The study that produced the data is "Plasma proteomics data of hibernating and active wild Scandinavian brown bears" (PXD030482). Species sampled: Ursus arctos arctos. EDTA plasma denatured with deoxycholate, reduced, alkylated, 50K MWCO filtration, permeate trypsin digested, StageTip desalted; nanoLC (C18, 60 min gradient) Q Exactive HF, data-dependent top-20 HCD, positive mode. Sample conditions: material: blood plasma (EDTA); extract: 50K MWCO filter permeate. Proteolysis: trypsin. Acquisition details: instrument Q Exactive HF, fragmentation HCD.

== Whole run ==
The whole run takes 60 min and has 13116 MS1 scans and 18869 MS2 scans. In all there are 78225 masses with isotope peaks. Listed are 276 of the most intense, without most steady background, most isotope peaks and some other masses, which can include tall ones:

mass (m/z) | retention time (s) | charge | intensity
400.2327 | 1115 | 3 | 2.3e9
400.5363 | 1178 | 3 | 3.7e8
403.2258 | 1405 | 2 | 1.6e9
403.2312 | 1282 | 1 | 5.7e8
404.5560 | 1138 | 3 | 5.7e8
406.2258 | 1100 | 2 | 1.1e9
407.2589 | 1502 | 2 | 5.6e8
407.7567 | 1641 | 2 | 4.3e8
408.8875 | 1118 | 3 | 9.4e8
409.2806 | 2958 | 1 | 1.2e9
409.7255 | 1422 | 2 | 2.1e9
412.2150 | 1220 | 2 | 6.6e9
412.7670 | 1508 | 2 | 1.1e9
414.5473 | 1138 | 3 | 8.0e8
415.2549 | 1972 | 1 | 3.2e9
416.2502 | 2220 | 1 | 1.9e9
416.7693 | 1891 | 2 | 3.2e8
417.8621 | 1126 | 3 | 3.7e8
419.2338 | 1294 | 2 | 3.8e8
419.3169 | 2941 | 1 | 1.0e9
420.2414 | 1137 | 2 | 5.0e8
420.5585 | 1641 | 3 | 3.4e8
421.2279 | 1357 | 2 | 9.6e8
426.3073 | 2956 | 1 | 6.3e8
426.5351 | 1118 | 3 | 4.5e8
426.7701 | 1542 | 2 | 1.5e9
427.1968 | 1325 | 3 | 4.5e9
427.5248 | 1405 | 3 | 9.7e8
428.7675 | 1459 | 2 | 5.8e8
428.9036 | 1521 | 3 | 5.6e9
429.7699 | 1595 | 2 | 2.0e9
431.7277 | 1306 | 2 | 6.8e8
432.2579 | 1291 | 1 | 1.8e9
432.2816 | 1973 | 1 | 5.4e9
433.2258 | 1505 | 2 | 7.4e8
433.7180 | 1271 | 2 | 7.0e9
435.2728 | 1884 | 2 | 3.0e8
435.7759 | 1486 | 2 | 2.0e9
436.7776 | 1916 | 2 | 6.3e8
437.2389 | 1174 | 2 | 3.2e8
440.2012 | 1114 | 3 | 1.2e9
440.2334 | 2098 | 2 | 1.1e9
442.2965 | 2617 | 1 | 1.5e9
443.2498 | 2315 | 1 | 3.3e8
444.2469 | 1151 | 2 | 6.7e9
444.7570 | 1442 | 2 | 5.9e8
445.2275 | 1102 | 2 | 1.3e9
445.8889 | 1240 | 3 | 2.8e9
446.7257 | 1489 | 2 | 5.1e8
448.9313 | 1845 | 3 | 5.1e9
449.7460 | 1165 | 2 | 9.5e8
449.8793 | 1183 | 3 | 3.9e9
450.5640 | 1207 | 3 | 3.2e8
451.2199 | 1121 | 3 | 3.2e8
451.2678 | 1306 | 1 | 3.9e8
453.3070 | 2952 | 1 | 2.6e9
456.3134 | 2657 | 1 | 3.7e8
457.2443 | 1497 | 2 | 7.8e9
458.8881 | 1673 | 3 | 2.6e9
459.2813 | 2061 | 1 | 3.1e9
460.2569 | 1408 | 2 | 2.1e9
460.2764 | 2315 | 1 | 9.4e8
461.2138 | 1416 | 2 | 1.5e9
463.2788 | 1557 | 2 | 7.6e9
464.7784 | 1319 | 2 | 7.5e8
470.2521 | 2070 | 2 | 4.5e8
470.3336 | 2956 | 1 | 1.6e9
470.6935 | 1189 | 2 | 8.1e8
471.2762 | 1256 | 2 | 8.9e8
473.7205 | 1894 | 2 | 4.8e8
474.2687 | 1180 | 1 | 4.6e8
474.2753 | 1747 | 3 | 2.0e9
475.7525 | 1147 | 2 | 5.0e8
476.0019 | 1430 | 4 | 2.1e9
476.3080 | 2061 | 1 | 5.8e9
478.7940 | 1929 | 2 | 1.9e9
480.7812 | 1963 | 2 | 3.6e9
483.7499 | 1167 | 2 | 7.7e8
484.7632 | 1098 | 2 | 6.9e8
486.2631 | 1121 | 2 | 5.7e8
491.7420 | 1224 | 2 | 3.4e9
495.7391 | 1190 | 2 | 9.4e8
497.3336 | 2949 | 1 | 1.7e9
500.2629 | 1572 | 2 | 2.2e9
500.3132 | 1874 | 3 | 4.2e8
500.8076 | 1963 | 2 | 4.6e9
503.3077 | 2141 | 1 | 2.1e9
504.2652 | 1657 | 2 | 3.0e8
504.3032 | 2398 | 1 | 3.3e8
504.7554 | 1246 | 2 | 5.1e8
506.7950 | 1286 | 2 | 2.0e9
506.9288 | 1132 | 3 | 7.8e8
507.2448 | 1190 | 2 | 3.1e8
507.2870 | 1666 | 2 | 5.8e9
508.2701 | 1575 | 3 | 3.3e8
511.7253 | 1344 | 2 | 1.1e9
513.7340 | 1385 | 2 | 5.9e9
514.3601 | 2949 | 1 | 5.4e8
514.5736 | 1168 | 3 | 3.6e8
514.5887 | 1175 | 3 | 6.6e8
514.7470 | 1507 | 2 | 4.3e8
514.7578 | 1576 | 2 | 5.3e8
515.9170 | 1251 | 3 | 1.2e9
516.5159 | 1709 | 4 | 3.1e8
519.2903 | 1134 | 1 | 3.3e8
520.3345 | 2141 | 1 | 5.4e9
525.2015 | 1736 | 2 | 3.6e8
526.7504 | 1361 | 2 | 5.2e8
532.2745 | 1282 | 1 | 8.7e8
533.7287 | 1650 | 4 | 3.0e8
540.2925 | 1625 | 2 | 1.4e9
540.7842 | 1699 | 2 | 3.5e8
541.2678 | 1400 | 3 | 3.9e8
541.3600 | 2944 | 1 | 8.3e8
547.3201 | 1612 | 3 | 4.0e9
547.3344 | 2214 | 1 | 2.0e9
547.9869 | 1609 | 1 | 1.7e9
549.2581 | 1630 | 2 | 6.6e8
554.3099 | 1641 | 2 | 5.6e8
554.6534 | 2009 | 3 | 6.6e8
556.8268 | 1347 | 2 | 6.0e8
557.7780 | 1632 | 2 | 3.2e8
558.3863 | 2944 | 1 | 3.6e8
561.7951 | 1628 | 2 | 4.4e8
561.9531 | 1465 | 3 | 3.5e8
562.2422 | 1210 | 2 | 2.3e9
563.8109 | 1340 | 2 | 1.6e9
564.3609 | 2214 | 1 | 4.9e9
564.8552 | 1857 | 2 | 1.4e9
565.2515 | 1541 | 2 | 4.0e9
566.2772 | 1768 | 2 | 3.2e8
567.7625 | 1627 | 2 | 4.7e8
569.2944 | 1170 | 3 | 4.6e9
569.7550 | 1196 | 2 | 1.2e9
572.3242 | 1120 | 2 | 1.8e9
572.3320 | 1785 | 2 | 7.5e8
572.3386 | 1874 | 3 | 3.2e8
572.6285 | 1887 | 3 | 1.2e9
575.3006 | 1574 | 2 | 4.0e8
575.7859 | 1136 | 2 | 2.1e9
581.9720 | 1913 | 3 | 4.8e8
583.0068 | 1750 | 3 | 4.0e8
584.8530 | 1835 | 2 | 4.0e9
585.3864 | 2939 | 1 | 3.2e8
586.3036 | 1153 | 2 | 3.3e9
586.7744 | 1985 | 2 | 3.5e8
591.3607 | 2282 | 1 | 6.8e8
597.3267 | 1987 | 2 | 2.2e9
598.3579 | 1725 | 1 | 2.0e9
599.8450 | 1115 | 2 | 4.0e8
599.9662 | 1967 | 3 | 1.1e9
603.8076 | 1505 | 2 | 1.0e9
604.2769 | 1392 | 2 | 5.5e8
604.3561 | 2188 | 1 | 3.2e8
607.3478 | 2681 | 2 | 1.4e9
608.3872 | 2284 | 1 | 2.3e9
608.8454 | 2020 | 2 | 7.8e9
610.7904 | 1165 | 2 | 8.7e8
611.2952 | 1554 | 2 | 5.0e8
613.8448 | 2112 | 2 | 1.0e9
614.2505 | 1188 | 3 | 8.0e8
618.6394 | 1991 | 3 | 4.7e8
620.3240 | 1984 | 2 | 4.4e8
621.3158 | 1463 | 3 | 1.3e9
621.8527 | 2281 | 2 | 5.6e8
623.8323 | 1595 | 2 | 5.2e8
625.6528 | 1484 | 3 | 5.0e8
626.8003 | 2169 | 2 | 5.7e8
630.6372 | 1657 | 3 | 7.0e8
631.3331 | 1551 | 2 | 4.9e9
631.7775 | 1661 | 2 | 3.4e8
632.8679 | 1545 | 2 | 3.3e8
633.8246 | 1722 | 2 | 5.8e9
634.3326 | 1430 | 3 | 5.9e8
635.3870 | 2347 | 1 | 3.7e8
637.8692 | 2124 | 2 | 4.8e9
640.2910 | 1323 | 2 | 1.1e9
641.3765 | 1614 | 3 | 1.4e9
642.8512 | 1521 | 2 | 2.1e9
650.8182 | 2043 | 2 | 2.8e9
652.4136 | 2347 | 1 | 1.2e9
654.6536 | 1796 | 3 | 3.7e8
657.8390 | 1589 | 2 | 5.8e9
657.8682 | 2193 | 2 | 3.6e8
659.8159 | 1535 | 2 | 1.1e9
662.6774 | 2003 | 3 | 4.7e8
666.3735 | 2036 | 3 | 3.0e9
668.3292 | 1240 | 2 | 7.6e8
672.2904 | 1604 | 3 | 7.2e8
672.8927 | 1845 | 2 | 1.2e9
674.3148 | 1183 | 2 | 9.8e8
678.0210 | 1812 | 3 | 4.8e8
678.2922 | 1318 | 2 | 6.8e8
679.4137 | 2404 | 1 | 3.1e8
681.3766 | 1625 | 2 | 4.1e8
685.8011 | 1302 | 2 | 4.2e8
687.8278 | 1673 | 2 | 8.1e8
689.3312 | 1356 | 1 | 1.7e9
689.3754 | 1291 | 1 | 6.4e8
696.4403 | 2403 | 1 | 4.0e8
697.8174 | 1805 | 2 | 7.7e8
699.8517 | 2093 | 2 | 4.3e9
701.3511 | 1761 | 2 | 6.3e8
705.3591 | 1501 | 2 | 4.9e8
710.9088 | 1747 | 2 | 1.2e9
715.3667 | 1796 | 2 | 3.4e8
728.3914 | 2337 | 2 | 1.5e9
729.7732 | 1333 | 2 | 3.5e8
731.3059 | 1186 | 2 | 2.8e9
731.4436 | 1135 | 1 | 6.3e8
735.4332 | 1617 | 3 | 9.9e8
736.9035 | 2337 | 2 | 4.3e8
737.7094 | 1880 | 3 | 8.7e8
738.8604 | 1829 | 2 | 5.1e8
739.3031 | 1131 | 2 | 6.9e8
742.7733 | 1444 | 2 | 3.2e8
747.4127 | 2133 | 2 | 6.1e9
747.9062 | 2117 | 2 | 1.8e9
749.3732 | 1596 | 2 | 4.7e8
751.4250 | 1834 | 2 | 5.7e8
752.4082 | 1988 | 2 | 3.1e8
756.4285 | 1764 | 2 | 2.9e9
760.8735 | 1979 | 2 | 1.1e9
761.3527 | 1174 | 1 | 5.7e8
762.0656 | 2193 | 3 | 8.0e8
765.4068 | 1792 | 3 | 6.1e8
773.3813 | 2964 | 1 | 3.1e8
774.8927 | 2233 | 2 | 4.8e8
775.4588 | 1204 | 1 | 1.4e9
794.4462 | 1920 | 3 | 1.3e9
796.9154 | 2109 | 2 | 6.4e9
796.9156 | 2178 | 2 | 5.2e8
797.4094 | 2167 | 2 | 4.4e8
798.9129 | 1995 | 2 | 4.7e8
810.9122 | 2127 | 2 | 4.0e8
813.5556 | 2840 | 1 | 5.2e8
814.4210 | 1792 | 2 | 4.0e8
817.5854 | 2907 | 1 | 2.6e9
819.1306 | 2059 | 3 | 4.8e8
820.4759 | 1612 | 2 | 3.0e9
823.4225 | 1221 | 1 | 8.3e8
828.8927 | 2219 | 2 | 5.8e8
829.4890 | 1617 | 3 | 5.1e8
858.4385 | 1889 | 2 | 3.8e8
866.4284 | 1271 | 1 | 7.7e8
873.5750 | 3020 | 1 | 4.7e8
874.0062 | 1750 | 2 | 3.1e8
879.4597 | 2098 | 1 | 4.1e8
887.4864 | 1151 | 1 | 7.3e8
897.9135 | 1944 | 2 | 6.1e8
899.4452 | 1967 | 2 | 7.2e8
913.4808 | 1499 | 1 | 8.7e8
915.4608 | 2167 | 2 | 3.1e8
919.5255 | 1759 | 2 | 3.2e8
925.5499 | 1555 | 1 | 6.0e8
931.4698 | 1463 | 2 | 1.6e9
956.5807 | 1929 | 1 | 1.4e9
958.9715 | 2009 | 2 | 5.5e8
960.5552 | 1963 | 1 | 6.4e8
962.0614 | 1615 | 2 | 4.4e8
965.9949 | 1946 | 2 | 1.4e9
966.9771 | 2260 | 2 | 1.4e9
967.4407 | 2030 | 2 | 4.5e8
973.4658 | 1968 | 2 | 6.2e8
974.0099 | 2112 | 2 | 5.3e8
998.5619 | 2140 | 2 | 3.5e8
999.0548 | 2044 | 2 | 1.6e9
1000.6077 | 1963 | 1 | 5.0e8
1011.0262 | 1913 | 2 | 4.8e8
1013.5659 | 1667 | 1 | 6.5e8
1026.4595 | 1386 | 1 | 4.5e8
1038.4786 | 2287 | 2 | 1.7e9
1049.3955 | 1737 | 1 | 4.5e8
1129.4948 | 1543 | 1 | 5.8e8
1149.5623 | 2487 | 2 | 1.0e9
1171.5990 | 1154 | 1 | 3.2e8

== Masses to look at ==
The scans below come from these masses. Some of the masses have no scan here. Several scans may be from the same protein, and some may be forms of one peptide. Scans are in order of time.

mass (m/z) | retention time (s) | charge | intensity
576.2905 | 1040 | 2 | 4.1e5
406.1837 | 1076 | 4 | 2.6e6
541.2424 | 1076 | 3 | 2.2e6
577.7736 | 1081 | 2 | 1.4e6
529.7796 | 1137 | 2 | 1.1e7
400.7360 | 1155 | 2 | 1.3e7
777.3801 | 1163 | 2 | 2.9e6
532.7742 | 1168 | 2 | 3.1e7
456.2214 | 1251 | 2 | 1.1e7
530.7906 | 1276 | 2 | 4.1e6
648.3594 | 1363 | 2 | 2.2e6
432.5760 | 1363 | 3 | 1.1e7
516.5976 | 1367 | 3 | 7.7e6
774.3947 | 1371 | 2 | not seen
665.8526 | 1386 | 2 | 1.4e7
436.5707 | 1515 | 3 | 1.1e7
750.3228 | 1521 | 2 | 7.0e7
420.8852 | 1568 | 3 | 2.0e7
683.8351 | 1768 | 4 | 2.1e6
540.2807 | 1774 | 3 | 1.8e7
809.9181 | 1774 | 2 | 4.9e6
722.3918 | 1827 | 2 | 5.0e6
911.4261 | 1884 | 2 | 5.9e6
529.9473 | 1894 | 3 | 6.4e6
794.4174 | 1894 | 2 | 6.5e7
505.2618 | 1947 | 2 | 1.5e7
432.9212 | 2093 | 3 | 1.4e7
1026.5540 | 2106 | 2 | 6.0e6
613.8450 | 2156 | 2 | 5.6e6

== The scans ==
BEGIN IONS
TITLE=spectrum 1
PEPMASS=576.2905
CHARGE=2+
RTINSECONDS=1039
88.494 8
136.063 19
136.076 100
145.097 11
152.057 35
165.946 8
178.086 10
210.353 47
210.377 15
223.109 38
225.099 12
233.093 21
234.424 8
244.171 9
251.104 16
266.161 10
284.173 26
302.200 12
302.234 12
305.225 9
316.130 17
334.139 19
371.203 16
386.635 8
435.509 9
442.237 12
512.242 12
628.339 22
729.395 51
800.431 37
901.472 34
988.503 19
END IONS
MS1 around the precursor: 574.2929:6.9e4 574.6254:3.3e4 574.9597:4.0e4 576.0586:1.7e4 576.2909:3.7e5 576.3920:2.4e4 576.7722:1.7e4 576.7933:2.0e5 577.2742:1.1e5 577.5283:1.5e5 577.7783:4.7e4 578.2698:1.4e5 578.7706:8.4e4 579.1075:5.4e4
Ion assignments:
284.173 → y2 +HK
371.203 → y3 +S
628.339 → y6 +GTV
729.395 → y7 +T
800.431 → y8 +A
901.472 → y9 +T
988.503 → y10 +S
251.104 → b2 +YS
266.161 → y2-18
442.237 → y9-18^2
233.093 → b2-18
334.139 → b3-18
223.109 → a2
225.099 → internal SH
136.076 → Y immonium
Interpretation: YSTATGTVSHK (confidence 99%)
From: Apolipoprotein B (APOB, A0A452SJS0, Ursus americanus)

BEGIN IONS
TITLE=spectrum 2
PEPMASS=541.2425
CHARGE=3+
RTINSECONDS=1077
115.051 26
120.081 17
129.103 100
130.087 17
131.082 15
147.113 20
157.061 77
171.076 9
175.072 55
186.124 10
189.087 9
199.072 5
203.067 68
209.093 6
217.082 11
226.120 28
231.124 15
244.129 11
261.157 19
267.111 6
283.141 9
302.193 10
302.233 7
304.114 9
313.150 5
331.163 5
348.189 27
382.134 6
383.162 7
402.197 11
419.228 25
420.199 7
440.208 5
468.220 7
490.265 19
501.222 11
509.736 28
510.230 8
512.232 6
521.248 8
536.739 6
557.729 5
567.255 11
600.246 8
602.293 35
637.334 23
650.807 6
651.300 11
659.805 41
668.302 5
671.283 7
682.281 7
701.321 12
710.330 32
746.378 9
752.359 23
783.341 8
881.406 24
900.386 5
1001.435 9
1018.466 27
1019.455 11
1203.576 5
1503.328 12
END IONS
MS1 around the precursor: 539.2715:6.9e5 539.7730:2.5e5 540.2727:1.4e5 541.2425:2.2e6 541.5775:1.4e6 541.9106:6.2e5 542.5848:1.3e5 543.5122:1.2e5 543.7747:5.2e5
Ion assignments:
147.113 → y1 +K
261.157 → y2 +N
131.082 → y2^2
348.189 → y3 +S
419.228 → y4 +A
490.265 → y5 +A
637.334 → y6 +F
752.359 → y7 +D
881.406 → y8 +E
1018.466 → y9 +H
509.736 → y9^2
1203.576 → y11 +GK
602.293 → y11^2
659.805 → y12^2 +N(deam)
440.208 → y12^3
710.330 → y13^2 +T
512.232 → y14^3 +D
203.067 → b2 +SD
304.114 → b3 +T
129.103 → y1-18
130.087 → y1-17
244.129 → y2-17
331.163 → y3-17
402.197 → y4-17
1001.435 → y9-17
501.222 → y9-17^2
650.807 → y12-18^2
651.300 → y12-17^2
701.321 → y13-18^2
557.729 → b10-18^2
175.072 → a2
186.124 → internal GK
189.087 → internal DT-28
199.072 → internal DT-18
217.082 → internal DT
267.111 → internal HE
382.134 → internal HED
510.230 → internal KHED
120.081 → F immonium
Interpretation: SDTN(deam)GKHEDFAASNK (confidence 99%)
From: Apolipoprotein B (APOB, A0A452SJS0, Ursus americanus)

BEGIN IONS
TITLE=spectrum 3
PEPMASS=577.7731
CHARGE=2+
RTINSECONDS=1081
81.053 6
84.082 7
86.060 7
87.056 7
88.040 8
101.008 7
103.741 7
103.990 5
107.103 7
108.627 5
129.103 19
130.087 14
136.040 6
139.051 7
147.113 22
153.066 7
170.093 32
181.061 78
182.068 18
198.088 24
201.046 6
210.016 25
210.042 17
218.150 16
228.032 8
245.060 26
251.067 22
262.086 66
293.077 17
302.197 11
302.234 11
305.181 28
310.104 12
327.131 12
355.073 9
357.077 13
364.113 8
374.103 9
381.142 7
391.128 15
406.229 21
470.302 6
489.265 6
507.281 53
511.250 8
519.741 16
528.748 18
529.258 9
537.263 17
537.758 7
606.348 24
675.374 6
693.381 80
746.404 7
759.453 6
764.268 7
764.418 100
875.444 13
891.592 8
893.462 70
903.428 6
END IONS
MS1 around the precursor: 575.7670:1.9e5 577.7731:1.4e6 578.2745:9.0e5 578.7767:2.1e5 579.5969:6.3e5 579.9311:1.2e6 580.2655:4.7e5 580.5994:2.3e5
Ion assignments:
147.113 → y1 +K
218.150 → y2 +A
305.181 → y3 +S
406.229 → y4 +T
507.281 → y5 +T
606.348 → y6 +V
693.381 → y7 +S
764.418 → y8 +A
893.462 → y9 +E
262.086 → b2 +NM(ox)
391.128 → b3 +E
129.103 → y1-18
130.087 → y1-17
489.265 → y5-18
675.374 → y7-18
746.404 → y8-18
875.444 → y9-18
198.088 → b2-64
245.060 → b2-17
327.131 → b3-64
374.103 → b3-17
87.056 → a1
84.082 → K-17 immonium
Interpretation: NM(ox)EASVTTSAK (confidence 99%)
From: Apolipoprotein B (APOB, A0A452SJS0, Ursus americanus)

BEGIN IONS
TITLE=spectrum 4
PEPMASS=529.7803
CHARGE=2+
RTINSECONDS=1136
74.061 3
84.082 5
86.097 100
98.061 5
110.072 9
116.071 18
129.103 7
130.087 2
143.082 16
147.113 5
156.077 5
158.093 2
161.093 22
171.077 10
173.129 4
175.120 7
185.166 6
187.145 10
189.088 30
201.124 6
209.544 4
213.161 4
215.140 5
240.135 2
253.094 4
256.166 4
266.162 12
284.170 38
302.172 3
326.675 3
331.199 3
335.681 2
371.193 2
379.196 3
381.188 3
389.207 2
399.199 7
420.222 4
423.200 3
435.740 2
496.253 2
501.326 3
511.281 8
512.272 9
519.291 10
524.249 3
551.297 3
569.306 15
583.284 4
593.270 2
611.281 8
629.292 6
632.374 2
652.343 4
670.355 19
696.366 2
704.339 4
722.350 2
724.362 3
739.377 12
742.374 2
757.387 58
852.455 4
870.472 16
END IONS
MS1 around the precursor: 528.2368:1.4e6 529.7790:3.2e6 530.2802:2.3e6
Ion assignments:
147.113 → y1 +K
284.170 → y2 +H
399.199 → y3 +D
569.306 → y5 +GL
670.355 → y6 +T
335.681 → y6^2
757.387 → y7 +S
379.196 → y7^2
870.472 → y8 +I
435.740 → y8^2
189.088 → b2 +ST
302.172 → b3 +I
389.207 → b4 +S
129.103 → y1-18
130.087 → y1-17
266.162 → y2-18
381.188 → y3-18
551.297 → y5-18
652.343 → y6-18
326.675 → y6-18^2
739.377 → y7-18
852.455 → y8-18
171.077 → b2-18
371.193 → b4-18
161.093 → a2
173.129 → internal IS-28
187.145 → internal TI-28
201.124 → internal IS
215.140 → internal TI
253.094 → internal DH
423.200 → internal GLDH
74.061 → T immonium
84.082 → K-17 immonium
86.097 → L/I immonium
110.072 → H immonium
Interpretation: STISTGLDHK (confidence 99%)
From: Apolipoprotein B (APOB, A0A452SJS0, Ursus americanus)

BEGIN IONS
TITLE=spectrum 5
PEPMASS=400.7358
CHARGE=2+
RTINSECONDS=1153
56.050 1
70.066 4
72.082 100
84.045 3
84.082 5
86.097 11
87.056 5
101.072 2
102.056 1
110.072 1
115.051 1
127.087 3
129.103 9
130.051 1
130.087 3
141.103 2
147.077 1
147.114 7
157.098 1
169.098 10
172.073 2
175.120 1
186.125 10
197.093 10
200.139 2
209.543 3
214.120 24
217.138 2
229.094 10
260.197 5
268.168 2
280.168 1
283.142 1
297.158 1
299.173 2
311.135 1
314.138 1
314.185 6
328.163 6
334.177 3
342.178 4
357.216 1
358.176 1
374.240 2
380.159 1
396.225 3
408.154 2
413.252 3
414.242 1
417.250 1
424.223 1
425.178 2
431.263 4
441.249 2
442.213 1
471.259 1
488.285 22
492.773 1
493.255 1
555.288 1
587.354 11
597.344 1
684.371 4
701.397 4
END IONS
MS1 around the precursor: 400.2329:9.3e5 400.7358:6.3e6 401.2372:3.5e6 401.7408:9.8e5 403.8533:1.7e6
Ion assignments:
147.114 → y1 +K
260.197 → y2 +I
374.240 → y3 +N
431.263 → y4 +G
488.285 → y5 +G
587.354 → y6 +V
701.397 → y7 +N
214.120 → b2 +VN
129.103 → y1-18
130.087 → y1-17
357.216 → y3-17
413.252 → y4-18
471.259 → y5-17
684.371 → y7-17
197.093 → b2-17
186.125 → a2
115.051 → internal GG
157.098 → internal VG
172.073 → internal GN
229.094 → internal GGN
328.163 → internal NVGG
342.178 → internal GGNI
72.082 → V immonium
84.082 → K-17 immonium
86.097 → L/I immonium
87.056 → N immonium
Interpretation: VNVGGNIK (confidence 99%)
From: Apolipoprotein B (APOB, A0A452SJS0, Ursus americanus)

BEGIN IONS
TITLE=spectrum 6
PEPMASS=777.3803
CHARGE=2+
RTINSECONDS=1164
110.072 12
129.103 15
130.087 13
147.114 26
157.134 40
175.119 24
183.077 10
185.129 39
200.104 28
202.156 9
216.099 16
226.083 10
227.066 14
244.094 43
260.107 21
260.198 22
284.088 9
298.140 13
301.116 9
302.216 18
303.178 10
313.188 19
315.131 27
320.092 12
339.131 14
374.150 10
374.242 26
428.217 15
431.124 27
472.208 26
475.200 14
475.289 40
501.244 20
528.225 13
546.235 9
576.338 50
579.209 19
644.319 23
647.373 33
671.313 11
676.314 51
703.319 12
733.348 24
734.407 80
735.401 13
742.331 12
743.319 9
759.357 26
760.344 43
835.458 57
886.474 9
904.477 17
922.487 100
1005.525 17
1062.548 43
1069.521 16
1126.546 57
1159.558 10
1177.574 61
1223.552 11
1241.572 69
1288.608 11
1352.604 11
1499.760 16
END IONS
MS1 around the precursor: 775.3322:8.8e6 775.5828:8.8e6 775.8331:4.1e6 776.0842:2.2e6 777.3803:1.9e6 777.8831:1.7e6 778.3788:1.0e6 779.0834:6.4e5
Ion assignments:
147.114 → y1 +K
260.198 → y2 +L
374.242 → y3 +N
475.289 → y4 +T
576.338 → y5 +T
647.373 → y6 +A
734.407 → y7 +S
835.458 → y8 +T
922.487 → y9 +S
1069.521 → y10 +M(ox)
1126.546 → y11 +G
1241.572 → y12 +D
185.129 → b2 +IA
313.188 → b3 +Q
428.217 → b4 +D
129.103 → y1-18
130.087 → y1-17
904.477 → y9-18
1005.525 → y10-64
1062.548 → y11-64
1177.574 → y12-64
1223.552 → y12-18
1352.604 → y13-17
676.314 → y13-18^2
157.134 → a2
200.104 → internal AQ
216.099 → internal TN
244.094 → internal QD
301.116 → internal QDG
315.131 → internal AQD
320.092 → internal DGM(ox)
Interpretation: IAQDGM(ox)STSATTNLK (confidence 99%)
From: Apolipoprotein B (APOB, A0A452SJS0, Ursus americanus)

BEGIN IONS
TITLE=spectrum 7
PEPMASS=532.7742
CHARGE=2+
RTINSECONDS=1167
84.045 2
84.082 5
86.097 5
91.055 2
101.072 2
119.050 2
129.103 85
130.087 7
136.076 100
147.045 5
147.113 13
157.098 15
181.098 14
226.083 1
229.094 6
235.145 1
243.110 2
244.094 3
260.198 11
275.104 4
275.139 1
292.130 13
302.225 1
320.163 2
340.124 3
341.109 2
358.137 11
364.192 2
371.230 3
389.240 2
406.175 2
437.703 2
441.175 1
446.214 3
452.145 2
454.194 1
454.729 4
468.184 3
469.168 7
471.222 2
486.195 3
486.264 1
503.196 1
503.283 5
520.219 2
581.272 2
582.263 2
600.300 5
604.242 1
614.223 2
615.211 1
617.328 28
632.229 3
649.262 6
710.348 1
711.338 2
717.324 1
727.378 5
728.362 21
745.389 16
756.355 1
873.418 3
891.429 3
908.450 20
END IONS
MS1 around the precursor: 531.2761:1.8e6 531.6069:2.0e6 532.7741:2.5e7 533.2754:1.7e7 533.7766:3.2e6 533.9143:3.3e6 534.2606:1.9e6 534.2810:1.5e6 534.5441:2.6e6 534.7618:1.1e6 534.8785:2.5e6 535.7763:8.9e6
Ion assignments:
147.113 → y1 +K
260.198 → y2 +I
389.240 → y3 +E
503.283 → y4 +N
617.328 → y5 +N
745.389 → y6 +Q
908.450 → y7 +Y
454.729 → y7^2
157.098 → b2 +GV
320.163 → b3 +Y
130.087 → y1-17
371.230 → y3-18
600.300 → y5-17
727.378 → y6-18
728.362 → y6-17
364.192 → y6-18^2
891.429 → y7-17
446.214 → y7-17^2
129.103 → a2
226.083 → internal NE-18
229.094 → internal NN
243.110 → internal QN
244.094 → internal NE
292.130 → internal YQ
340.124 → internal NNE-18
358.137 → internal NNE
406.175 → internal YQN
471.222 → internal NNEI
486.195 → internal QNNE
520.219 → internal YQNN
84.045 → E-18 immonium
84.082 → K-17 immonium
86.097 → L/I immonium
101.072 → Q immonium
136.076 → Y immonium
Interpretation: GVYQNNEIK (confidence 99%)
From: Apolipoprotein B (APOB, A0A452SJS0, Ursus americanus)

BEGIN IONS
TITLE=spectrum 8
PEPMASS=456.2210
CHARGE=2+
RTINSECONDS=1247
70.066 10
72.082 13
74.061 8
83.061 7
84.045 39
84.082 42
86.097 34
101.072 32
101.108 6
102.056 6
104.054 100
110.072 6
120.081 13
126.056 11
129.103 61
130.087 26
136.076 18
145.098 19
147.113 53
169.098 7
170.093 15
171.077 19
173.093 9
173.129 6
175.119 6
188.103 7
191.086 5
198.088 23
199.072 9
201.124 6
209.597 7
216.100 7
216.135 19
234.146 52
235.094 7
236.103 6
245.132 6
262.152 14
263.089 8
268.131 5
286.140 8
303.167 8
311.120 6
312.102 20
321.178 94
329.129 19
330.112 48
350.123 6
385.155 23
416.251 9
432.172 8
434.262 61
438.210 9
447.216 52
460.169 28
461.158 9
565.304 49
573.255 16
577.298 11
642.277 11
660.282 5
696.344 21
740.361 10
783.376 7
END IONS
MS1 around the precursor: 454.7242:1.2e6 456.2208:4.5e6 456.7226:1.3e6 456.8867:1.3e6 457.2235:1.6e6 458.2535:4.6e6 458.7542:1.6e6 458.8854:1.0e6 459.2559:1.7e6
Ion assignments:
147.113 → y1 +K
234.146 → y2 +S
321.178 → y3 +S
434.262 → y4 +L
565.304 → y5 +M
696.344 → y6 +M
783.376 → y7 +S
216.100 → b2 +QS
129.103 → y1-18
130.087 → y1-17
216.135 → y2-18
303.167 → y3-18
416.251 → y4-18
198.088 → b2-18
199.072 → b2-17
329.129 → b3-18
330.112 → b3-17
460.169 → b4-18
461.158 → b4-17
573.255 → b5-18
660.282 → b6-18
101.072 → a1
188.103 → a2
447.216 → precursor-18^2
173.129 → internal LS-28
201.124 → internal LS
235.094 → internal MM-28
245.132 → internal ML
263.089 → internal MM
350.123 → internal SMM
84.045 → Q-17 immonium
84.082 → K-17 immonium
86.097 → L/I immonium
101.108 → K immonium
104.054 → M immonium
Interpretation: QSMMLSSK (confidence 99%)
From: Apolipoprotein B (APOB, A0A452SJS0, Ursus americanus)

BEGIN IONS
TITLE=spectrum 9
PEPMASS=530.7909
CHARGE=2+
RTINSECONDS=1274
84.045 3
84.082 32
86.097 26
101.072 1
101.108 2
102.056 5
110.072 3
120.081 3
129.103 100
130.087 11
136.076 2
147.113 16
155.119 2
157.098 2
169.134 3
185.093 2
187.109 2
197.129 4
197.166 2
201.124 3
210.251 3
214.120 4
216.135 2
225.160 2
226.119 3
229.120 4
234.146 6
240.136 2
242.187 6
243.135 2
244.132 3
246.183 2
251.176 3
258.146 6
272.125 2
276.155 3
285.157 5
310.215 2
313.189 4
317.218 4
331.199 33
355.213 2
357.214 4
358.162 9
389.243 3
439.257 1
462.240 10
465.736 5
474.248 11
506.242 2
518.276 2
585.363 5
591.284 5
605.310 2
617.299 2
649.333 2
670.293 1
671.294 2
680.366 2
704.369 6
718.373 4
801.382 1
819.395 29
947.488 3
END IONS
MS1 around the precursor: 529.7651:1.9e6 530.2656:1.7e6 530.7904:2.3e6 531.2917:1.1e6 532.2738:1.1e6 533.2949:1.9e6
Ion assignments:
147.113 → y1 +K
234.146 → y2 +S
331.199 → y3 +P
462.240 → y4 +M
591.284 → y5 +E
704.369 → y6 +I
819.395 → y7 +D
947.488 → y8 +K
474.248 → y8^2
242.187 → b2 +LK
357.214 → b3 +D
129.103 → y1-18
130.087 → y1-17
216.135 → y2-18
313.189 → y3-18
801.382 → y7-18
465.736 → y8-17^2
225.160 → b2-17
157.098 → internal PS-28
185.093 → internal PS
201.124 → internal DI-28
229.120 → internal DI
243.135 → internal IE
244.132 → internal KD
358.162 → internal DIE
84.045 → E-18 immonium
84.082 → K-17 immonium
86.097 → L/I immonium
101.108 → K immonium
102.056 → E immonium
Interpretation: LKDIEMPSK (confidence 99%)
From: Apolipoprotein B (APOB, A0A452SJS0, Ursus americanus)

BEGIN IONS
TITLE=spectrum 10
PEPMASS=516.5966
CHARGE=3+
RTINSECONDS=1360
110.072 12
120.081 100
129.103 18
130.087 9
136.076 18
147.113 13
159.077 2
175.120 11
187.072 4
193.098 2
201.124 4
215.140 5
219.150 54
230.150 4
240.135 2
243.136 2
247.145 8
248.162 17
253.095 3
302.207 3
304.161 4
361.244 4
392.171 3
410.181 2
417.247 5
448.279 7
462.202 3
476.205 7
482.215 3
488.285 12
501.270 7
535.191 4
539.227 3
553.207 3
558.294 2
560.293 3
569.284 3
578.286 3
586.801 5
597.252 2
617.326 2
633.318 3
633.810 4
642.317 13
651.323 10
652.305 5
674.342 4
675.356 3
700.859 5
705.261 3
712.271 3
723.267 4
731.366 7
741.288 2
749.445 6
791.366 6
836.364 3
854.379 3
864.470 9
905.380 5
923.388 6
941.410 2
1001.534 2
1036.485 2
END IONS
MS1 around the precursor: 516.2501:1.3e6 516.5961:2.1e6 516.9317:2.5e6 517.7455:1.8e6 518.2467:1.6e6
Ion assignments:
147.113 → y1 +K
248.162 → y2 +T
361.244 → y3 +L
448.279 → y4 +S
749.445 → y7 +STI
864.470 → y8 +D
1001.534 → y9 +H
501.270 → y9^2
558.294 → y10^2 +N
586.801 → y11^2 +G
651.323 → y12^2 +E
700.859 → y13^2 +V
247.145 → b2 +FV
129.103 → y1-18
130.087 → y1-17
230.150 → y2-18
578.286 → y11-17^2
642.317 → y12-18^2
219.150 → a2
159.077 → internal EG-28
187.072 → internal EG
201.124 → internal IS
215.140 → internal TI
253.095 → internal HD
110.072 → H immonium
120.081 → F immonium
Interpretation: FVEGNHDSTISLTK (confidence 99%)
From: Apolipoprotein B (APOB, A0A452SJS0, Ursus americanus)
Likely also present: IGSHAGEYGGEALER, charge 3, m/z 515.92; its peaks: y1 175.120, y2 304.161, y3 417.247, y4 488.285, y5 617.326, b7 652.305, y7 731.366

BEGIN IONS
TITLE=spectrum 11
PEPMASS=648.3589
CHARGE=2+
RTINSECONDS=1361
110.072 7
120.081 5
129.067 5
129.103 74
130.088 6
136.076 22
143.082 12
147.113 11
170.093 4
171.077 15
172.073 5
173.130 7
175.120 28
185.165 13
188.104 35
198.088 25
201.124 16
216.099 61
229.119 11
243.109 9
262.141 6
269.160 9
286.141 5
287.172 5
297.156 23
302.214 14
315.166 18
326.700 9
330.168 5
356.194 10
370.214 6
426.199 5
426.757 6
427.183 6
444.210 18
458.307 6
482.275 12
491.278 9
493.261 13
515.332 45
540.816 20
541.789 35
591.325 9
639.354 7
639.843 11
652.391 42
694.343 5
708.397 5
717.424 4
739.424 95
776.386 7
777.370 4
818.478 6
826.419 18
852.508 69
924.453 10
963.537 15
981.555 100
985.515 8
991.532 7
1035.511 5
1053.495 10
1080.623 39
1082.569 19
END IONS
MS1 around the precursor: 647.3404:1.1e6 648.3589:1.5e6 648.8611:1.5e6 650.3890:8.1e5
Ion assignments:
175.120 → y1 +R
458.307 → y4 +ALV
515.332 → y5 +G
652.391 → y6 +H
326.700 → y6^2
739.424 → y7 +S
370.214 → y7^2
852.508 → y8 +L
426.757 → y8^2
981.555 → y9 +E
491.278 → y9^2
1080.623 → y10 +V
540.816 → y10^2
216.099 → b2 +NT
315.166 → b3 +V
444.210 → b4 +E
963.537 → y9-18
482.275 → y9-18^2
198.088 → b2-18
297.156 → b3-18
426.199 → b4-18
427.183 → b4-17
188.104 → a2
287.172 → a3
639.354 → precursor-18^2
639.843 → precursor-17^2
129.067 → internal GA
173.130 → internal TV-28
201.124 → internal TV
229.119 → internal VE
330.168 → internal TVE
110.072 → H immonium
Interpretation: NTVELSHGALVR (confidence 99%)
From: Apolipoprotein B (APOB, A0A452SJS0, Ursus americanus)

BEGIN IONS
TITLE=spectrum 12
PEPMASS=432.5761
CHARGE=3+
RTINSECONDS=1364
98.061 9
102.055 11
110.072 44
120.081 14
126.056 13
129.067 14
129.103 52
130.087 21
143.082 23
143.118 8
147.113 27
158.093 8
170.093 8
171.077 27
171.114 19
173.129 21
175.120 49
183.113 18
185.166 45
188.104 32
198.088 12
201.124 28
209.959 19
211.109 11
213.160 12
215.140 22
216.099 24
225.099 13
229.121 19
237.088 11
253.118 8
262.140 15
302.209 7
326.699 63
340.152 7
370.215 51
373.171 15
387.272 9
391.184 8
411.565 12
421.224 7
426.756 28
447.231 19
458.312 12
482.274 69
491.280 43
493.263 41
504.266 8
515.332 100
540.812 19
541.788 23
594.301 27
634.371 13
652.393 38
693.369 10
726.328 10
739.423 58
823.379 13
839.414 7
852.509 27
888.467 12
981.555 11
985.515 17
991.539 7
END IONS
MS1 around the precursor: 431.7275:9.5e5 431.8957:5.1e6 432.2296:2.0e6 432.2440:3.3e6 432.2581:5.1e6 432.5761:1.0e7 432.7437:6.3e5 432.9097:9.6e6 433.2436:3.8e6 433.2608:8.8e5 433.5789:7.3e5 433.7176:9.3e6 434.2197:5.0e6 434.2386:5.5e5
The same neutral mass as scan 11, in a different charge state and at about the same time. Shared peaks include scan 11's y6^2, y7, y7^2, y8, y8^2, y9, y9^2 and y10^2.
Ion assignments:
175.120 → y1 +R
387.272 → y3 +LV
458.312 → y4 +A
515.332 → y5 +G
652.393 → y6 +H
326.699 → y6^2
739.423 → y7 +S
370.215 → y7^2
852.509 → y8 +L
426.756 → y8^2
981.555 → y9 +E
491.280 → y9^2
540.812 → y10^2 +V
216.099 → b2 +NT
158.093 → y1-17
482.274 → y9-18^2
198.088 → b2-18
188.104 → a2
129.067 → internal GA
173.129 → internal TV-28
183.113 → internal TV-18
185.166 → internal LV-28
201.124 → internal TV
211.109 → internal VE-18
213.160 → internal LV
225.099 → internal SH
229.121 → internal VE
102.055 → E immonium
110.072 → H immonium
Interpretation: NTVELSHGALVR (confidence 99%)
From: Apolipoprotein B (APOB, A0A452SJS0, Ursus americanus)

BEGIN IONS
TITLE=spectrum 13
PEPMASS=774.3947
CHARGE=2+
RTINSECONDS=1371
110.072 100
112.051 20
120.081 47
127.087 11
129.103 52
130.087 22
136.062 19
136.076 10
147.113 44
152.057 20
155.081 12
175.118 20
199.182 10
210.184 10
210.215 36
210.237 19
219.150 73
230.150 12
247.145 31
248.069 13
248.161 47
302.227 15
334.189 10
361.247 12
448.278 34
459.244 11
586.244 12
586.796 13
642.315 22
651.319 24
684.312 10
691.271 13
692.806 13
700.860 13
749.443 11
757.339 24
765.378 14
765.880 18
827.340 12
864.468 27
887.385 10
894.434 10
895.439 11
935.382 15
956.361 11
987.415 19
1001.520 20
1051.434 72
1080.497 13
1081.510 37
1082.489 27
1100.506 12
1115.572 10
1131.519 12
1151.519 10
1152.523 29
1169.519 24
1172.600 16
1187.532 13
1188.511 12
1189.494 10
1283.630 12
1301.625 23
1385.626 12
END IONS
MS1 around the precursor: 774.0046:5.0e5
The same neutral mass as scan 10, in a different charge state and at about the same time. Recurring here: that scan's y3, y4, y7, y8, y9, y11^2, y12^2 and y13^2.
Ion assignments:
147.113 → y1 +K
248.161 → y2 +T
361.247 → y3 +L
448.278 → y4 +S
749.443 → y7 +STI
864.468 → y8 +D
1001.520 → y9 +H
1115.572 → y10 +N
1172.600 → y11 +G
586.796 → y11^2
1301.625 → y12 +E
651.319 → y12^2
700.860 → y13^2 +V
247.145 → b2 +FV
684.312 → b6
987.415 → b9 +DST
1100.506 → b10 +I
1187.532 → b11 +S
129.103 → y1-18
130.087 → y1-17
230.150 → y2-18
1283.630 → y12-18
642.315 → y12-18^2
1082.489 → b10-18
1169.519 → b11-18
219.150 → a2
765.378 → precursor-18^2
765.880 → precursor-17^2
110.072 → H immonium
120.081 → F immonium
Interpretation: FVEGNHDSTISLTK (confidence 99%)
From: Apolipoprotein B (APOB, A0A452SJS0, Ursus americanus)

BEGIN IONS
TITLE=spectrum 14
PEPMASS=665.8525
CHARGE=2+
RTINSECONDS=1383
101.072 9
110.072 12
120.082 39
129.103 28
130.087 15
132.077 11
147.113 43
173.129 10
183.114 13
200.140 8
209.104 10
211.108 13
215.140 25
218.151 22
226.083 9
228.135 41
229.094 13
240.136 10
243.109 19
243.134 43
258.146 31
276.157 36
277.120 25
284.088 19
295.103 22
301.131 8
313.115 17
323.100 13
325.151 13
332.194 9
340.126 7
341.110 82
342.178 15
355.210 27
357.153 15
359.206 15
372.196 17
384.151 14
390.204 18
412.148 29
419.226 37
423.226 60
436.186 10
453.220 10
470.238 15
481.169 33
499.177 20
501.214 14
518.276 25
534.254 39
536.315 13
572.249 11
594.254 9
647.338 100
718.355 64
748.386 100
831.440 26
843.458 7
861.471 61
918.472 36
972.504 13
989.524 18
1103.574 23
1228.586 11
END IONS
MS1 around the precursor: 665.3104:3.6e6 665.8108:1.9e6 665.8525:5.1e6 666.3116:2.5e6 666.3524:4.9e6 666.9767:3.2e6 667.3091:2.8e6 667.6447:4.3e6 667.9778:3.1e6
Ion assignments:
147.113 → y1 +K
218.151 → y2 +A
332.194 → y3 +N
419.226 → y4 +S
534.254 → y5 +D
647.338 → y6 +L
748.386 → y7 +T
861.471 → y8 +L
989.524 → y9 +Q
1103.574 → y10 +N
228.135 → b2 +IN
342.178 → b3 +N
470.238 → b4 +Q
129.103 → y1-18
130.087 → y1-17
843.458 → y8-18
972.504 → y9-17
211.108 → b2-17
325.151 → b3-17
200.140 → a2
357.153 → internal NNQ
101.072 → Q immonium
Interpretation: INNQLTLDSNAK (confidence 99%)
From: Apolipoprotein B (APOB, A0A452SJS0, Ursus americanus)

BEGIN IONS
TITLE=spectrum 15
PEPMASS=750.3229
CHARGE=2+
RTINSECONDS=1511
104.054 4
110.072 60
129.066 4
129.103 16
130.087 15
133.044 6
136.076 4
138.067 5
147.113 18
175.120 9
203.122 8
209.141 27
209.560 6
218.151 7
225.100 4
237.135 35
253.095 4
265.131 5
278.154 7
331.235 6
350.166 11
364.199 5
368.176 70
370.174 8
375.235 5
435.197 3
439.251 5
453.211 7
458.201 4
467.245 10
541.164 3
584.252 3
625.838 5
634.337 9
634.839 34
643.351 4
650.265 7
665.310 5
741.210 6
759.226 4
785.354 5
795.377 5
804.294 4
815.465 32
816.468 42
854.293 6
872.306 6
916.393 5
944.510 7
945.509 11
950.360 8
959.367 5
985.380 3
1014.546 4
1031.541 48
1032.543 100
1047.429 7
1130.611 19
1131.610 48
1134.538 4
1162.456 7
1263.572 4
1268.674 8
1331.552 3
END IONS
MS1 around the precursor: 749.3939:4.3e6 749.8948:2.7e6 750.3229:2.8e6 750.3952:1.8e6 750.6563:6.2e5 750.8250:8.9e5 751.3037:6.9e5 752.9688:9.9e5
Ion assignments:
147.113 → y1 +K
278.154 → y2 +M
785.354 → y7
916.393 → y8 +M
1047.429 → y9 +M
1162.456 → y10 +D
650.265 → y11^2 +H
453.211 → b4
584.252 → b5 +M
129.103 → y1-18
130.087 → y1-17
435.197 → b4-18
104.054 → M immonium
110.072 → H immonium
136.076 → Y immonium
Interpretation: LSHDMMGSYAEMK (confidence 99%)
From: Apolipoprotein B (APOB, A0A452SJS0, Ursus americanus)

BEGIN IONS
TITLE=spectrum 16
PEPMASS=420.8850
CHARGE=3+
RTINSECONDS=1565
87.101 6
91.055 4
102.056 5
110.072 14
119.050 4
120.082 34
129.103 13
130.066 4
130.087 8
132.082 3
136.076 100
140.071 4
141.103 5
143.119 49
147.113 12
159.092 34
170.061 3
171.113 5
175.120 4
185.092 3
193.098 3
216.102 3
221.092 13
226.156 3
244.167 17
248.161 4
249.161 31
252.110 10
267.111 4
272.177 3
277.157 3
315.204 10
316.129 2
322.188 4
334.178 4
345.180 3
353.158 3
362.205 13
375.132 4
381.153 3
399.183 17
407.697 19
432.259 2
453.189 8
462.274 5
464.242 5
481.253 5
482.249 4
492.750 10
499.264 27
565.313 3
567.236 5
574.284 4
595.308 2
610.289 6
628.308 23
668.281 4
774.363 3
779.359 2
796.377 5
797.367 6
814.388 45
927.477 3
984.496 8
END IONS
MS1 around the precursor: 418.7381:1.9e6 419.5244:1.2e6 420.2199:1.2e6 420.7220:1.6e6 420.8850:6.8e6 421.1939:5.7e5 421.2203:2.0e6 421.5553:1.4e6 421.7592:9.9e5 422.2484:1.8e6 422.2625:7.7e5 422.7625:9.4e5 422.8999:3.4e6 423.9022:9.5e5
Ion assignments:
147.113 → y1 +K
248.161 → y2 +T
362.205 → y3 +N
499.264 → y4 +H
628.308 → y5 +E
814.388 → y6 +W
407.697 → y6^2
927.477 → y7 +I
464.242 → y7^2
984.496 → y8 +G
492.750 → y8^2
574.284 → y9^2 +Y
277.157 → b2 +IY
334.178 → b3 +G
129.103 → y1-18
130.087 → y1-17
345.180 → y3-17
481.253 → y4-18
796.377 → y6-18
797.367 → y6-17
399.183 → y6-17^2
249.161 → a2
143.119 → internal GI-28
171.113 → internal GI
193.098 → internal YG-28
221.092 → internal YG
252.110 → internal HN
267.111 → internal EH
316.129 → internal WE
353.158 → internal HNT
381.153 → internal EHN
453.189 → internal WEH
567.236 → internal WEHN
102.056 → E immonium
110.072 → H immonium
136.076 → Y immonium
159.092 → W immonium
Interpretation: IYGIWEHNTK (confidence 99%)
From: Apolipoprotein B (APOB, A0A452SJS0, Ursus americanus)

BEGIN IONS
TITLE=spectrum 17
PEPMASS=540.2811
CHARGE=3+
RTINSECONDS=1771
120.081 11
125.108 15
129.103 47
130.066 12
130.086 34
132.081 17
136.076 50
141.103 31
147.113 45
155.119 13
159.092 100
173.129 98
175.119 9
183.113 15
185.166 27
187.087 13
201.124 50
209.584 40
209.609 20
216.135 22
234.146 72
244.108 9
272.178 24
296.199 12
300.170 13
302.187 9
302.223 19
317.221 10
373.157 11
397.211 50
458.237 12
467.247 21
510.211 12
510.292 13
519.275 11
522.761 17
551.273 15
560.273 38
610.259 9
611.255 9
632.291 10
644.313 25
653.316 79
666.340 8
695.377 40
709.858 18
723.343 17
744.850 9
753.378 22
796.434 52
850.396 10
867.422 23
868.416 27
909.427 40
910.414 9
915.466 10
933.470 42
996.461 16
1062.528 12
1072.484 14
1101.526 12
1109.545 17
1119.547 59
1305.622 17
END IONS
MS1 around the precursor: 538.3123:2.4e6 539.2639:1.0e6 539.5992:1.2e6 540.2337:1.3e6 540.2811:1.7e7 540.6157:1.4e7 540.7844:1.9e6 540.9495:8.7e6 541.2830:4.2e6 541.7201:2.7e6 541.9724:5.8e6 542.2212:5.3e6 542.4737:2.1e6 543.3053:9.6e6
Ion assignments:
147.113 → y1 +K
234.146 → y2 +S
397.211 → y3 +Y
510.292 → y4 +L
695.377 → y6 +GQ
796.434 → y7 +T
933.470 → y8 +H
467.247 → y8^2
1062.528 → y9 +E
1119.547 → y10 +G
560.273 → y10^2
1305.622 → y11 +W
653.316 → y11^2
709.858 → y12^2 +L
753.378 → y13^2 +S
201.124 → b2 +LS
1109.545 → b10
129.103 → y1-18
130.086 → y1-17
216.135 → y2-18
915.466 → y8-18
458.237 → y8-18^2
522.761 → y9-18^2
1101.526 → y10-18
551.273 → y10-18^2
644.313 → y11-18^2
744.850 → y13-17^2
183.113 → b2-18
296.199 → b3-18
173.129 → a2
244.108 → internal WG
272.178 → internal LW-28
300.170 → internal LW
510.211 → internal WGEH
136.076 → Y immonium
159.092 → W immonium
Interpretation: LSLWGEHTGQLYSK (confidence 99%)
From: Apolipoprotein B (APOB, A0A452SJS0, Ursus americanus)

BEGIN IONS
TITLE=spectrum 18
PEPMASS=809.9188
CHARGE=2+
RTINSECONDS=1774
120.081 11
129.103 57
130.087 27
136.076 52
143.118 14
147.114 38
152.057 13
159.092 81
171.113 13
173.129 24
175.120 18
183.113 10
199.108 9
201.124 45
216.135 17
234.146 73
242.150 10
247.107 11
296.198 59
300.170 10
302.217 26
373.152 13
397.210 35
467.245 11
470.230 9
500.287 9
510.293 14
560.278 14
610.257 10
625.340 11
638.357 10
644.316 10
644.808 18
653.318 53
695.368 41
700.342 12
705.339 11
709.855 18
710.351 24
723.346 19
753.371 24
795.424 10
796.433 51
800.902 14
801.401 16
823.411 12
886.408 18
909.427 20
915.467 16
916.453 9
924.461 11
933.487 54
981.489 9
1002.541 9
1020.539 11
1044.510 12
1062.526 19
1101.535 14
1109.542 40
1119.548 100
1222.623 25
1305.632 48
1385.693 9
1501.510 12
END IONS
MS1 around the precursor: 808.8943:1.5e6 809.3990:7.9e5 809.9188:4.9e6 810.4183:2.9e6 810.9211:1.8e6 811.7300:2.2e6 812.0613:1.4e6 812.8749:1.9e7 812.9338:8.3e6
The same neutral mass as scan 17, at another charge and at about the same time. Shared peaks include scan 17's y8^2, y9, y10, y10^2, y11, y11^2, y12^2 and y13^2.
Ion assignments:
147.114 → y1 +K
234.146 → y2 +S
397.210 → y3 +Y
510.293 → y4 +L
638.357 → y5 +Q
695.368 → y6 +G
796.433 → y7 +T
933.487 → y8 +H
467.245 → y8^2
1062.526 → y9 +E
1119.548 → y10 +G
560.278 → y10^2
1305.632 → y11 +W
653.318 → y11^2
709.855 → y12^2 +L
753.371 → y13^2 +S
201.124 → b2 +LS
500.287 → b4 +LW
823.411 → b7 +GEH
924.461 → b8 +T
981.489 → b9 +G
1109.542 → b10 +Q
1222.623 → b11 +L
1385.693 → b12 +Y
129.103 → y1-18
130.087 → y1-17
216.135 → y2-18
915.467 → y8-18
916.453 → y8-17
1044.510 → y9-18
1101.535 → y10-18
644.316 → y11-18^2
644.808 → y11-17^2
183.113 → b2-18
296.198 → b3-18
173.129 → a2
795.424 → a7
800.902 → precursor-18^2
801.401 → precursor-17^2
242.150 → internal QL
300.170 → internal LW
373.152 → internal WGE
136.076 → Y immonium
159.092 → W immonium
710.351 → y12^2 isotope
Interpretation: LSLWGEHTGQLYSK (confidence 99%)
From: Apolipoprotein B (APOB, A0A452SJS0, Ursus americanus)

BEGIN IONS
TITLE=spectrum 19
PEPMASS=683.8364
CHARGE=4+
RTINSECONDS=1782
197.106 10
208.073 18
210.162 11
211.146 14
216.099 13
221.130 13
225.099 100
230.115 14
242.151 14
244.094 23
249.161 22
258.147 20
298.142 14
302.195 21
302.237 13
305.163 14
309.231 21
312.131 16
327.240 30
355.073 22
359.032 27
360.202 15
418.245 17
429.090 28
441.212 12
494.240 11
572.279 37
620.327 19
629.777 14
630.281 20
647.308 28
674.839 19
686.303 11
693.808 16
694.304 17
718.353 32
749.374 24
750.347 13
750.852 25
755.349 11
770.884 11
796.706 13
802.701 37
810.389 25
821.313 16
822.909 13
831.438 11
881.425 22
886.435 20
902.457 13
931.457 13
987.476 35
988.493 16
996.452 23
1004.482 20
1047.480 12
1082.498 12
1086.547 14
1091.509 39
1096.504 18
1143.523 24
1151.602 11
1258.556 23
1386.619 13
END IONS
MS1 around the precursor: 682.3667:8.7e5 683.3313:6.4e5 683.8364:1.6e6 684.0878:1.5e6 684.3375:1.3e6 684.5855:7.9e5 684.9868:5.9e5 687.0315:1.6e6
Ion assignments:
418.245 → y3 +KDR
647.308 → y5 +ND
810.389 → y6 +Y
881.425 → y7 +A
441.212 → y7^2
996.452 → y8 +D
1143.523 → y9 +F
1258.556 → y10 +D
629.777 → y10^2
1386.619 → y11 +Q
693.808 → y11^2
750.347 → y12^2 +I
630.281 → y5-17
1091.509 → b18-17^2
694.304 → y11^2 isotope
750.852 → y12^2 isotope
Interpretation: LKTQLNQNEYIQDFDAYNDKDR at M+1 (confidence 85%)
From: Apolipoprotein B (APOB, A0A452SJS0, Ursus americanus)

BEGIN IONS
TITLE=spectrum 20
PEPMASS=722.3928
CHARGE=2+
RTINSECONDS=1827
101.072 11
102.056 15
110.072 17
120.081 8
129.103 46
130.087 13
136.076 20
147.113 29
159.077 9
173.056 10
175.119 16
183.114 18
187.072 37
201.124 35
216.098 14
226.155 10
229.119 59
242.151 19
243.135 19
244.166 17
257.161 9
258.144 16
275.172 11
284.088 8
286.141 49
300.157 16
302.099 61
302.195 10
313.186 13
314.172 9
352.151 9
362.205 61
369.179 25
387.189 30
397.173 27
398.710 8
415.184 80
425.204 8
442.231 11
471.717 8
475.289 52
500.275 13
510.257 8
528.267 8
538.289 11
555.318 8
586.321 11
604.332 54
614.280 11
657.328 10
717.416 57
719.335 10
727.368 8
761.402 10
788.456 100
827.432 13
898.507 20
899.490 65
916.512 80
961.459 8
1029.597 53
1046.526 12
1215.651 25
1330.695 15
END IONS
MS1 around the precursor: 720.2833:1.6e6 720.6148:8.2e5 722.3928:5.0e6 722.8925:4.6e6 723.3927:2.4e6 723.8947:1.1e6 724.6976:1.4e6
Ion assignments:
147.113 → y1 +K
275.172 → y2 +Q
362.205 → y3 +S
475.289 → y4 +L
604.332 → y5 +E
717.416 → y6 +L
788.456 → y7 +A
916.512 → y8 +Q
1029.597 → y9 +I
1330.695 → y12 +N(deam)GE
229.119 → b2 +LN(deam)
286.141 → b3 +G
415.184 → b4 +E
528.267 → b5 +I
727.368 → b7 +QA
129.103 → y1-18
130.087 → y1-17
257.161 → y2-18
586.321 → y5-18
898.507 → y8-18
899.490 → y8-17
397.173 → b4-18
510.257 → b5-18
201.124 → a2
258.144 → a3
387.189 → a4
500.275 → a5
159.077 → internal GE-28
173.056 → internal N(deam)G
187.072 → internal GE
216.098 → internal SQ
242.151 → internal IQ
243.135 → internal EI
284.088 → internal N(deam)GE-18
300.157 → internal GEI
302.099 → internal N(deam)GE
313.186 → internal IQA
314.172 → internal ALE
442.231 → internal EIQA
101.072 → Q immonium
102.056 → E immonium
Interpretation: LN(deam)GEIQALELSQK (confidence 99%)
From: Apolipoprotein B (APOB, A0A452SJS0, Ursus americanus)

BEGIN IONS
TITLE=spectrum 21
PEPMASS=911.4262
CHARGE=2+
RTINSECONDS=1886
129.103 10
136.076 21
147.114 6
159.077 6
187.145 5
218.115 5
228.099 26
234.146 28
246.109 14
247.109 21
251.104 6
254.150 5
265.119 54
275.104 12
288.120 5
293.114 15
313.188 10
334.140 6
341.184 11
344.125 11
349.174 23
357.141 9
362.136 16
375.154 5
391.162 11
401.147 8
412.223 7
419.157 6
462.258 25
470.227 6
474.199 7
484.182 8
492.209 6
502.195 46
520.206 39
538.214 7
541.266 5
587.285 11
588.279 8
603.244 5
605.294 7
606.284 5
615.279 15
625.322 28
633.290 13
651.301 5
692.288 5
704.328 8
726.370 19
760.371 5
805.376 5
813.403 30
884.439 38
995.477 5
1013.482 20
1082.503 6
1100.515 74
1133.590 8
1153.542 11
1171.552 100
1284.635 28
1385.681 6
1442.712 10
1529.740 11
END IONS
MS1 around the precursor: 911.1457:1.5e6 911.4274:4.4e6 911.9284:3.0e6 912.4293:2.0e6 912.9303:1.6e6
Ion assignments:
147.114 → y1 +K
234.146 → y2 +S
349.174 → y3 +N(deam)
462.258 → y4 +L
625.322 → y5 +Y
726.370 → y6 +T
813.403 → y7 +S
884.439 → y8 +A
1013.482 → y9 +E
1100.515 → y10 +S
1171.552 → y11 +A
1284.635 → y12 +I
1385.681 → y13 +T
1442.712 → y14 +G
1529.740 → y15 +S
293.114 → b2 +EY
538.214 → b5 +SGT
651.301 → b6 +I
129.103 → y1-18
995.477 → y9-18
1082.503 → y10-18
1153.542 → y11-18
275.104 → b2-18
362.136 → b3-18
419.157 → b4-18
520.206 → b5-18
633.290 → b6-18
704.328 → b7-18
265.119 → a2
159.077 → internal GT
228.099 → internal SGT-18
246.109 → internal SGT
251.104 → internal YS
288.120 → internal ASE
375.154 → internal SEAS
136.076 → Y immonium
Interpretation: EYSGTIASEASTYLN(deam)SK (confidence 99%)
From: Apolipoprotein B (APOB, A0A452SJS0, Ursus americanus)

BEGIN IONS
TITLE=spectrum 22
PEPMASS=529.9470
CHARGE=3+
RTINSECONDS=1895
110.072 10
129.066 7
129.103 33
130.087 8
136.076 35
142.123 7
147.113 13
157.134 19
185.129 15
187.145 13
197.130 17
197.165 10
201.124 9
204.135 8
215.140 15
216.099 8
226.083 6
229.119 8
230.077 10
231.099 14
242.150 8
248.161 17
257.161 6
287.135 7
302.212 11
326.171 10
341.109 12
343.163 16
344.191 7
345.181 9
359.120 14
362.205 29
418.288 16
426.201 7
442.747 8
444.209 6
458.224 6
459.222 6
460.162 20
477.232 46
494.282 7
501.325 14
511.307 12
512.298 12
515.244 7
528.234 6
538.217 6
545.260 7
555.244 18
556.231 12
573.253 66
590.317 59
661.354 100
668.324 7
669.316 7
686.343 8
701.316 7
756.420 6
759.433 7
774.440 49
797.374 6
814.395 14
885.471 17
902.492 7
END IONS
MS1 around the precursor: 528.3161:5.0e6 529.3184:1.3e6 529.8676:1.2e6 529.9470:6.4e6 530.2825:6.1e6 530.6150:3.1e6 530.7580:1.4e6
Ion assignments:
147.113 → y1 +K
248.161 → y2 +T
362.205 → y3 +N
477.232 → y4 +D
590.317 → y5 +L
661.354 → y6 +A
774.440 → y7 +I
902.492 → y8 +Q
215.140 → b2 +IT
458.224 → b4 +EN
573.253 → b5 +D
686.343 → b6 +L
814.395 → b7 +Q
129.103 → y1-18
130.087 → y1-17
344.191 → y3-18
345.181 → y3-17
459.222 → y4-18
756.420 → y7-18
885.471 → y8-17
442.747 → y8-18^2
197.130 → b2-18
326.171 → b3-18
555.244 → b5-18
556.231 → b5-17
668.324 → b6-18
669.316 → b6-17
797.374 → b7-17
187.145 → a2
545.260 → a5
157.134 → internal IA-28
185.129 → internal IA
201.124 → internal DL-28
216.099 → internal NT
229.119 → internal DL
230.077 → internal ND
231.099 → internal TE
242.150 → internal LQ
341.109 → internal END-18
343.163 → internal NDL
359.120 → internal END
444.209 → internal LDNT
Interpretation: ITENDLQIALDNTK (confidence 99%)
From: Apolipoprotein B (APOB, A0A452SJS0, Ursus americanus)

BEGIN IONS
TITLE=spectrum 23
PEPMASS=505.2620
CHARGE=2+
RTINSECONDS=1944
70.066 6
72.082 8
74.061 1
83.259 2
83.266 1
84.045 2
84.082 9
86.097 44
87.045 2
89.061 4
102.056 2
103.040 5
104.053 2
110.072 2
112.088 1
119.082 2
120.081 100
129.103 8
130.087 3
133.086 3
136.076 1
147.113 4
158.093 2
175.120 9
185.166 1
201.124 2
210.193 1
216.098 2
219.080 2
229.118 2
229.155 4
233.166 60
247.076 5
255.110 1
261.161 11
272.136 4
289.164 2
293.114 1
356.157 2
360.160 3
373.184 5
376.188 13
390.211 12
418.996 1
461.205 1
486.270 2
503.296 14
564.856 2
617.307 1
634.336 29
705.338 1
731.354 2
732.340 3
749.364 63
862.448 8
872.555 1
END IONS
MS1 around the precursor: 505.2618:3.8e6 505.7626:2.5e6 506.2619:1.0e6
Ion assignments:
175.120 → y1 +R
289.164 → y2 +N
390.211 → y3 +T
503.296 → y4 +L
634.336 → y5 +M
749.364 → y6 +D
862.448 → y7 +L
261.161 → b2 +FL
376.188 → b3 +D
158.093 → y1-17
272.136 → y2-17
373.184 → y3-17
486.270 → y4-17
617.307 → y5-17
731.354 → y6-18
732.340 → y6-17
233.166 → a2
201.124 → internal LD-28
216.098 → internal TN
219.080 → internal DM-28
229.118 → internal LD
247.076 → internal DM
360.160 → internal LDM
461.205 → internal DMLT
74.061 → T immonium
86.097 → L/I immonium
104.053 → M immonium
112.088 → R-17 immonium
120.081 → F immonium
Interpretation: FLDMLTNR (confidence 99%)
From: Apolipoprotein B (APOB, A0A452SJS0, Ursus americanus)

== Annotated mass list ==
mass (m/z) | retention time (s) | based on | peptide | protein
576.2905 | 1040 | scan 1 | YSTATGTVSHK | APOB
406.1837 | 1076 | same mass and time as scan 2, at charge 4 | SDTN(deam)GKHEDFAASNK | APOB
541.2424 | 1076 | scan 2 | SDTN(deam)GKHEDFAASNK | APOB
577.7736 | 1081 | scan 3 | NM(ox)EASVTTSAK | APOB
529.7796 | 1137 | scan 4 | STISTGLDHK | APOB
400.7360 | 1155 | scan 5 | VNVGGNIK | APOB
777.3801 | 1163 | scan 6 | IAQDGM(ox)STSATTNLK | APOB
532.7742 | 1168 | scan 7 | GVYQNNEIK | APOB
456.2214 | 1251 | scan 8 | QSMMLSSK | APOB
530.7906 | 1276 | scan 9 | LKDIEMPSK | APOB
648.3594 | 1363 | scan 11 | NTVELSHGALVR | APOB
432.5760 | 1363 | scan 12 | NTVELSHGALVR | APOB
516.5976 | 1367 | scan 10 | FVEGNHDSTISLTK | APOB
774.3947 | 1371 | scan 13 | FVEGNHDSTISLTK | APOB
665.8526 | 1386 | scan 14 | INNQLTLDSNAK | APOB
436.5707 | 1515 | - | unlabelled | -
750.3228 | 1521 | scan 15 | LSHDMMGSYAEMK | APOB
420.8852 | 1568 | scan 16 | IYGIWEHNTK | APOB
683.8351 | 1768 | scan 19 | LKTQLNQNEYIQDFDAYNDKDR at M+1 | APOB
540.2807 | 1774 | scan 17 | LSLWGEHTGQLYSK | APOB
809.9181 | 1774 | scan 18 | LSLWGEHTGQLYSK | APOB
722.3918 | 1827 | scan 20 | LN(deam)GEIQALELSQK | APOB
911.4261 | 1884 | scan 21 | EYSGTIASEASTYLN(deam)SK | APOB
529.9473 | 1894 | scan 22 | ITENDLQIALDNTK | APOB
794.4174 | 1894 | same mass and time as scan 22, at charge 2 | ITENDLQIALDNTK | APOB
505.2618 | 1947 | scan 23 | FLDMLTNR | APOB
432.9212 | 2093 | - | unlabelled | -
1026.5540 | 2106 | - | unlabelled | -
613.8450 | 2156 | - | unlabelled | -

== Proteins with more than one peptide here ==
- Scans 1, 2, 3, 4, 5, 6, 7, 8, 9, 10, 11, 12, 13, 14, 15, 16, 17, 18, 19, 20, 21, 22 and 23: 20 peptides of Apolipoprotein B (APOB, A0A452SJS0, Ursus americanus). These scans cover residues 1561-1575, 1636-1650, 1727-1739, 1810-1826, 1906-1919, 1947-1956, 1972-1993, 2140-2153, 2408-2415, 2439-2451, 2625-2633, 2815-2822, 2854-2877, 3269-3282, 3284-3294, 3334-3344, 3372-3388 and 3423-3432 of its 4436 residues.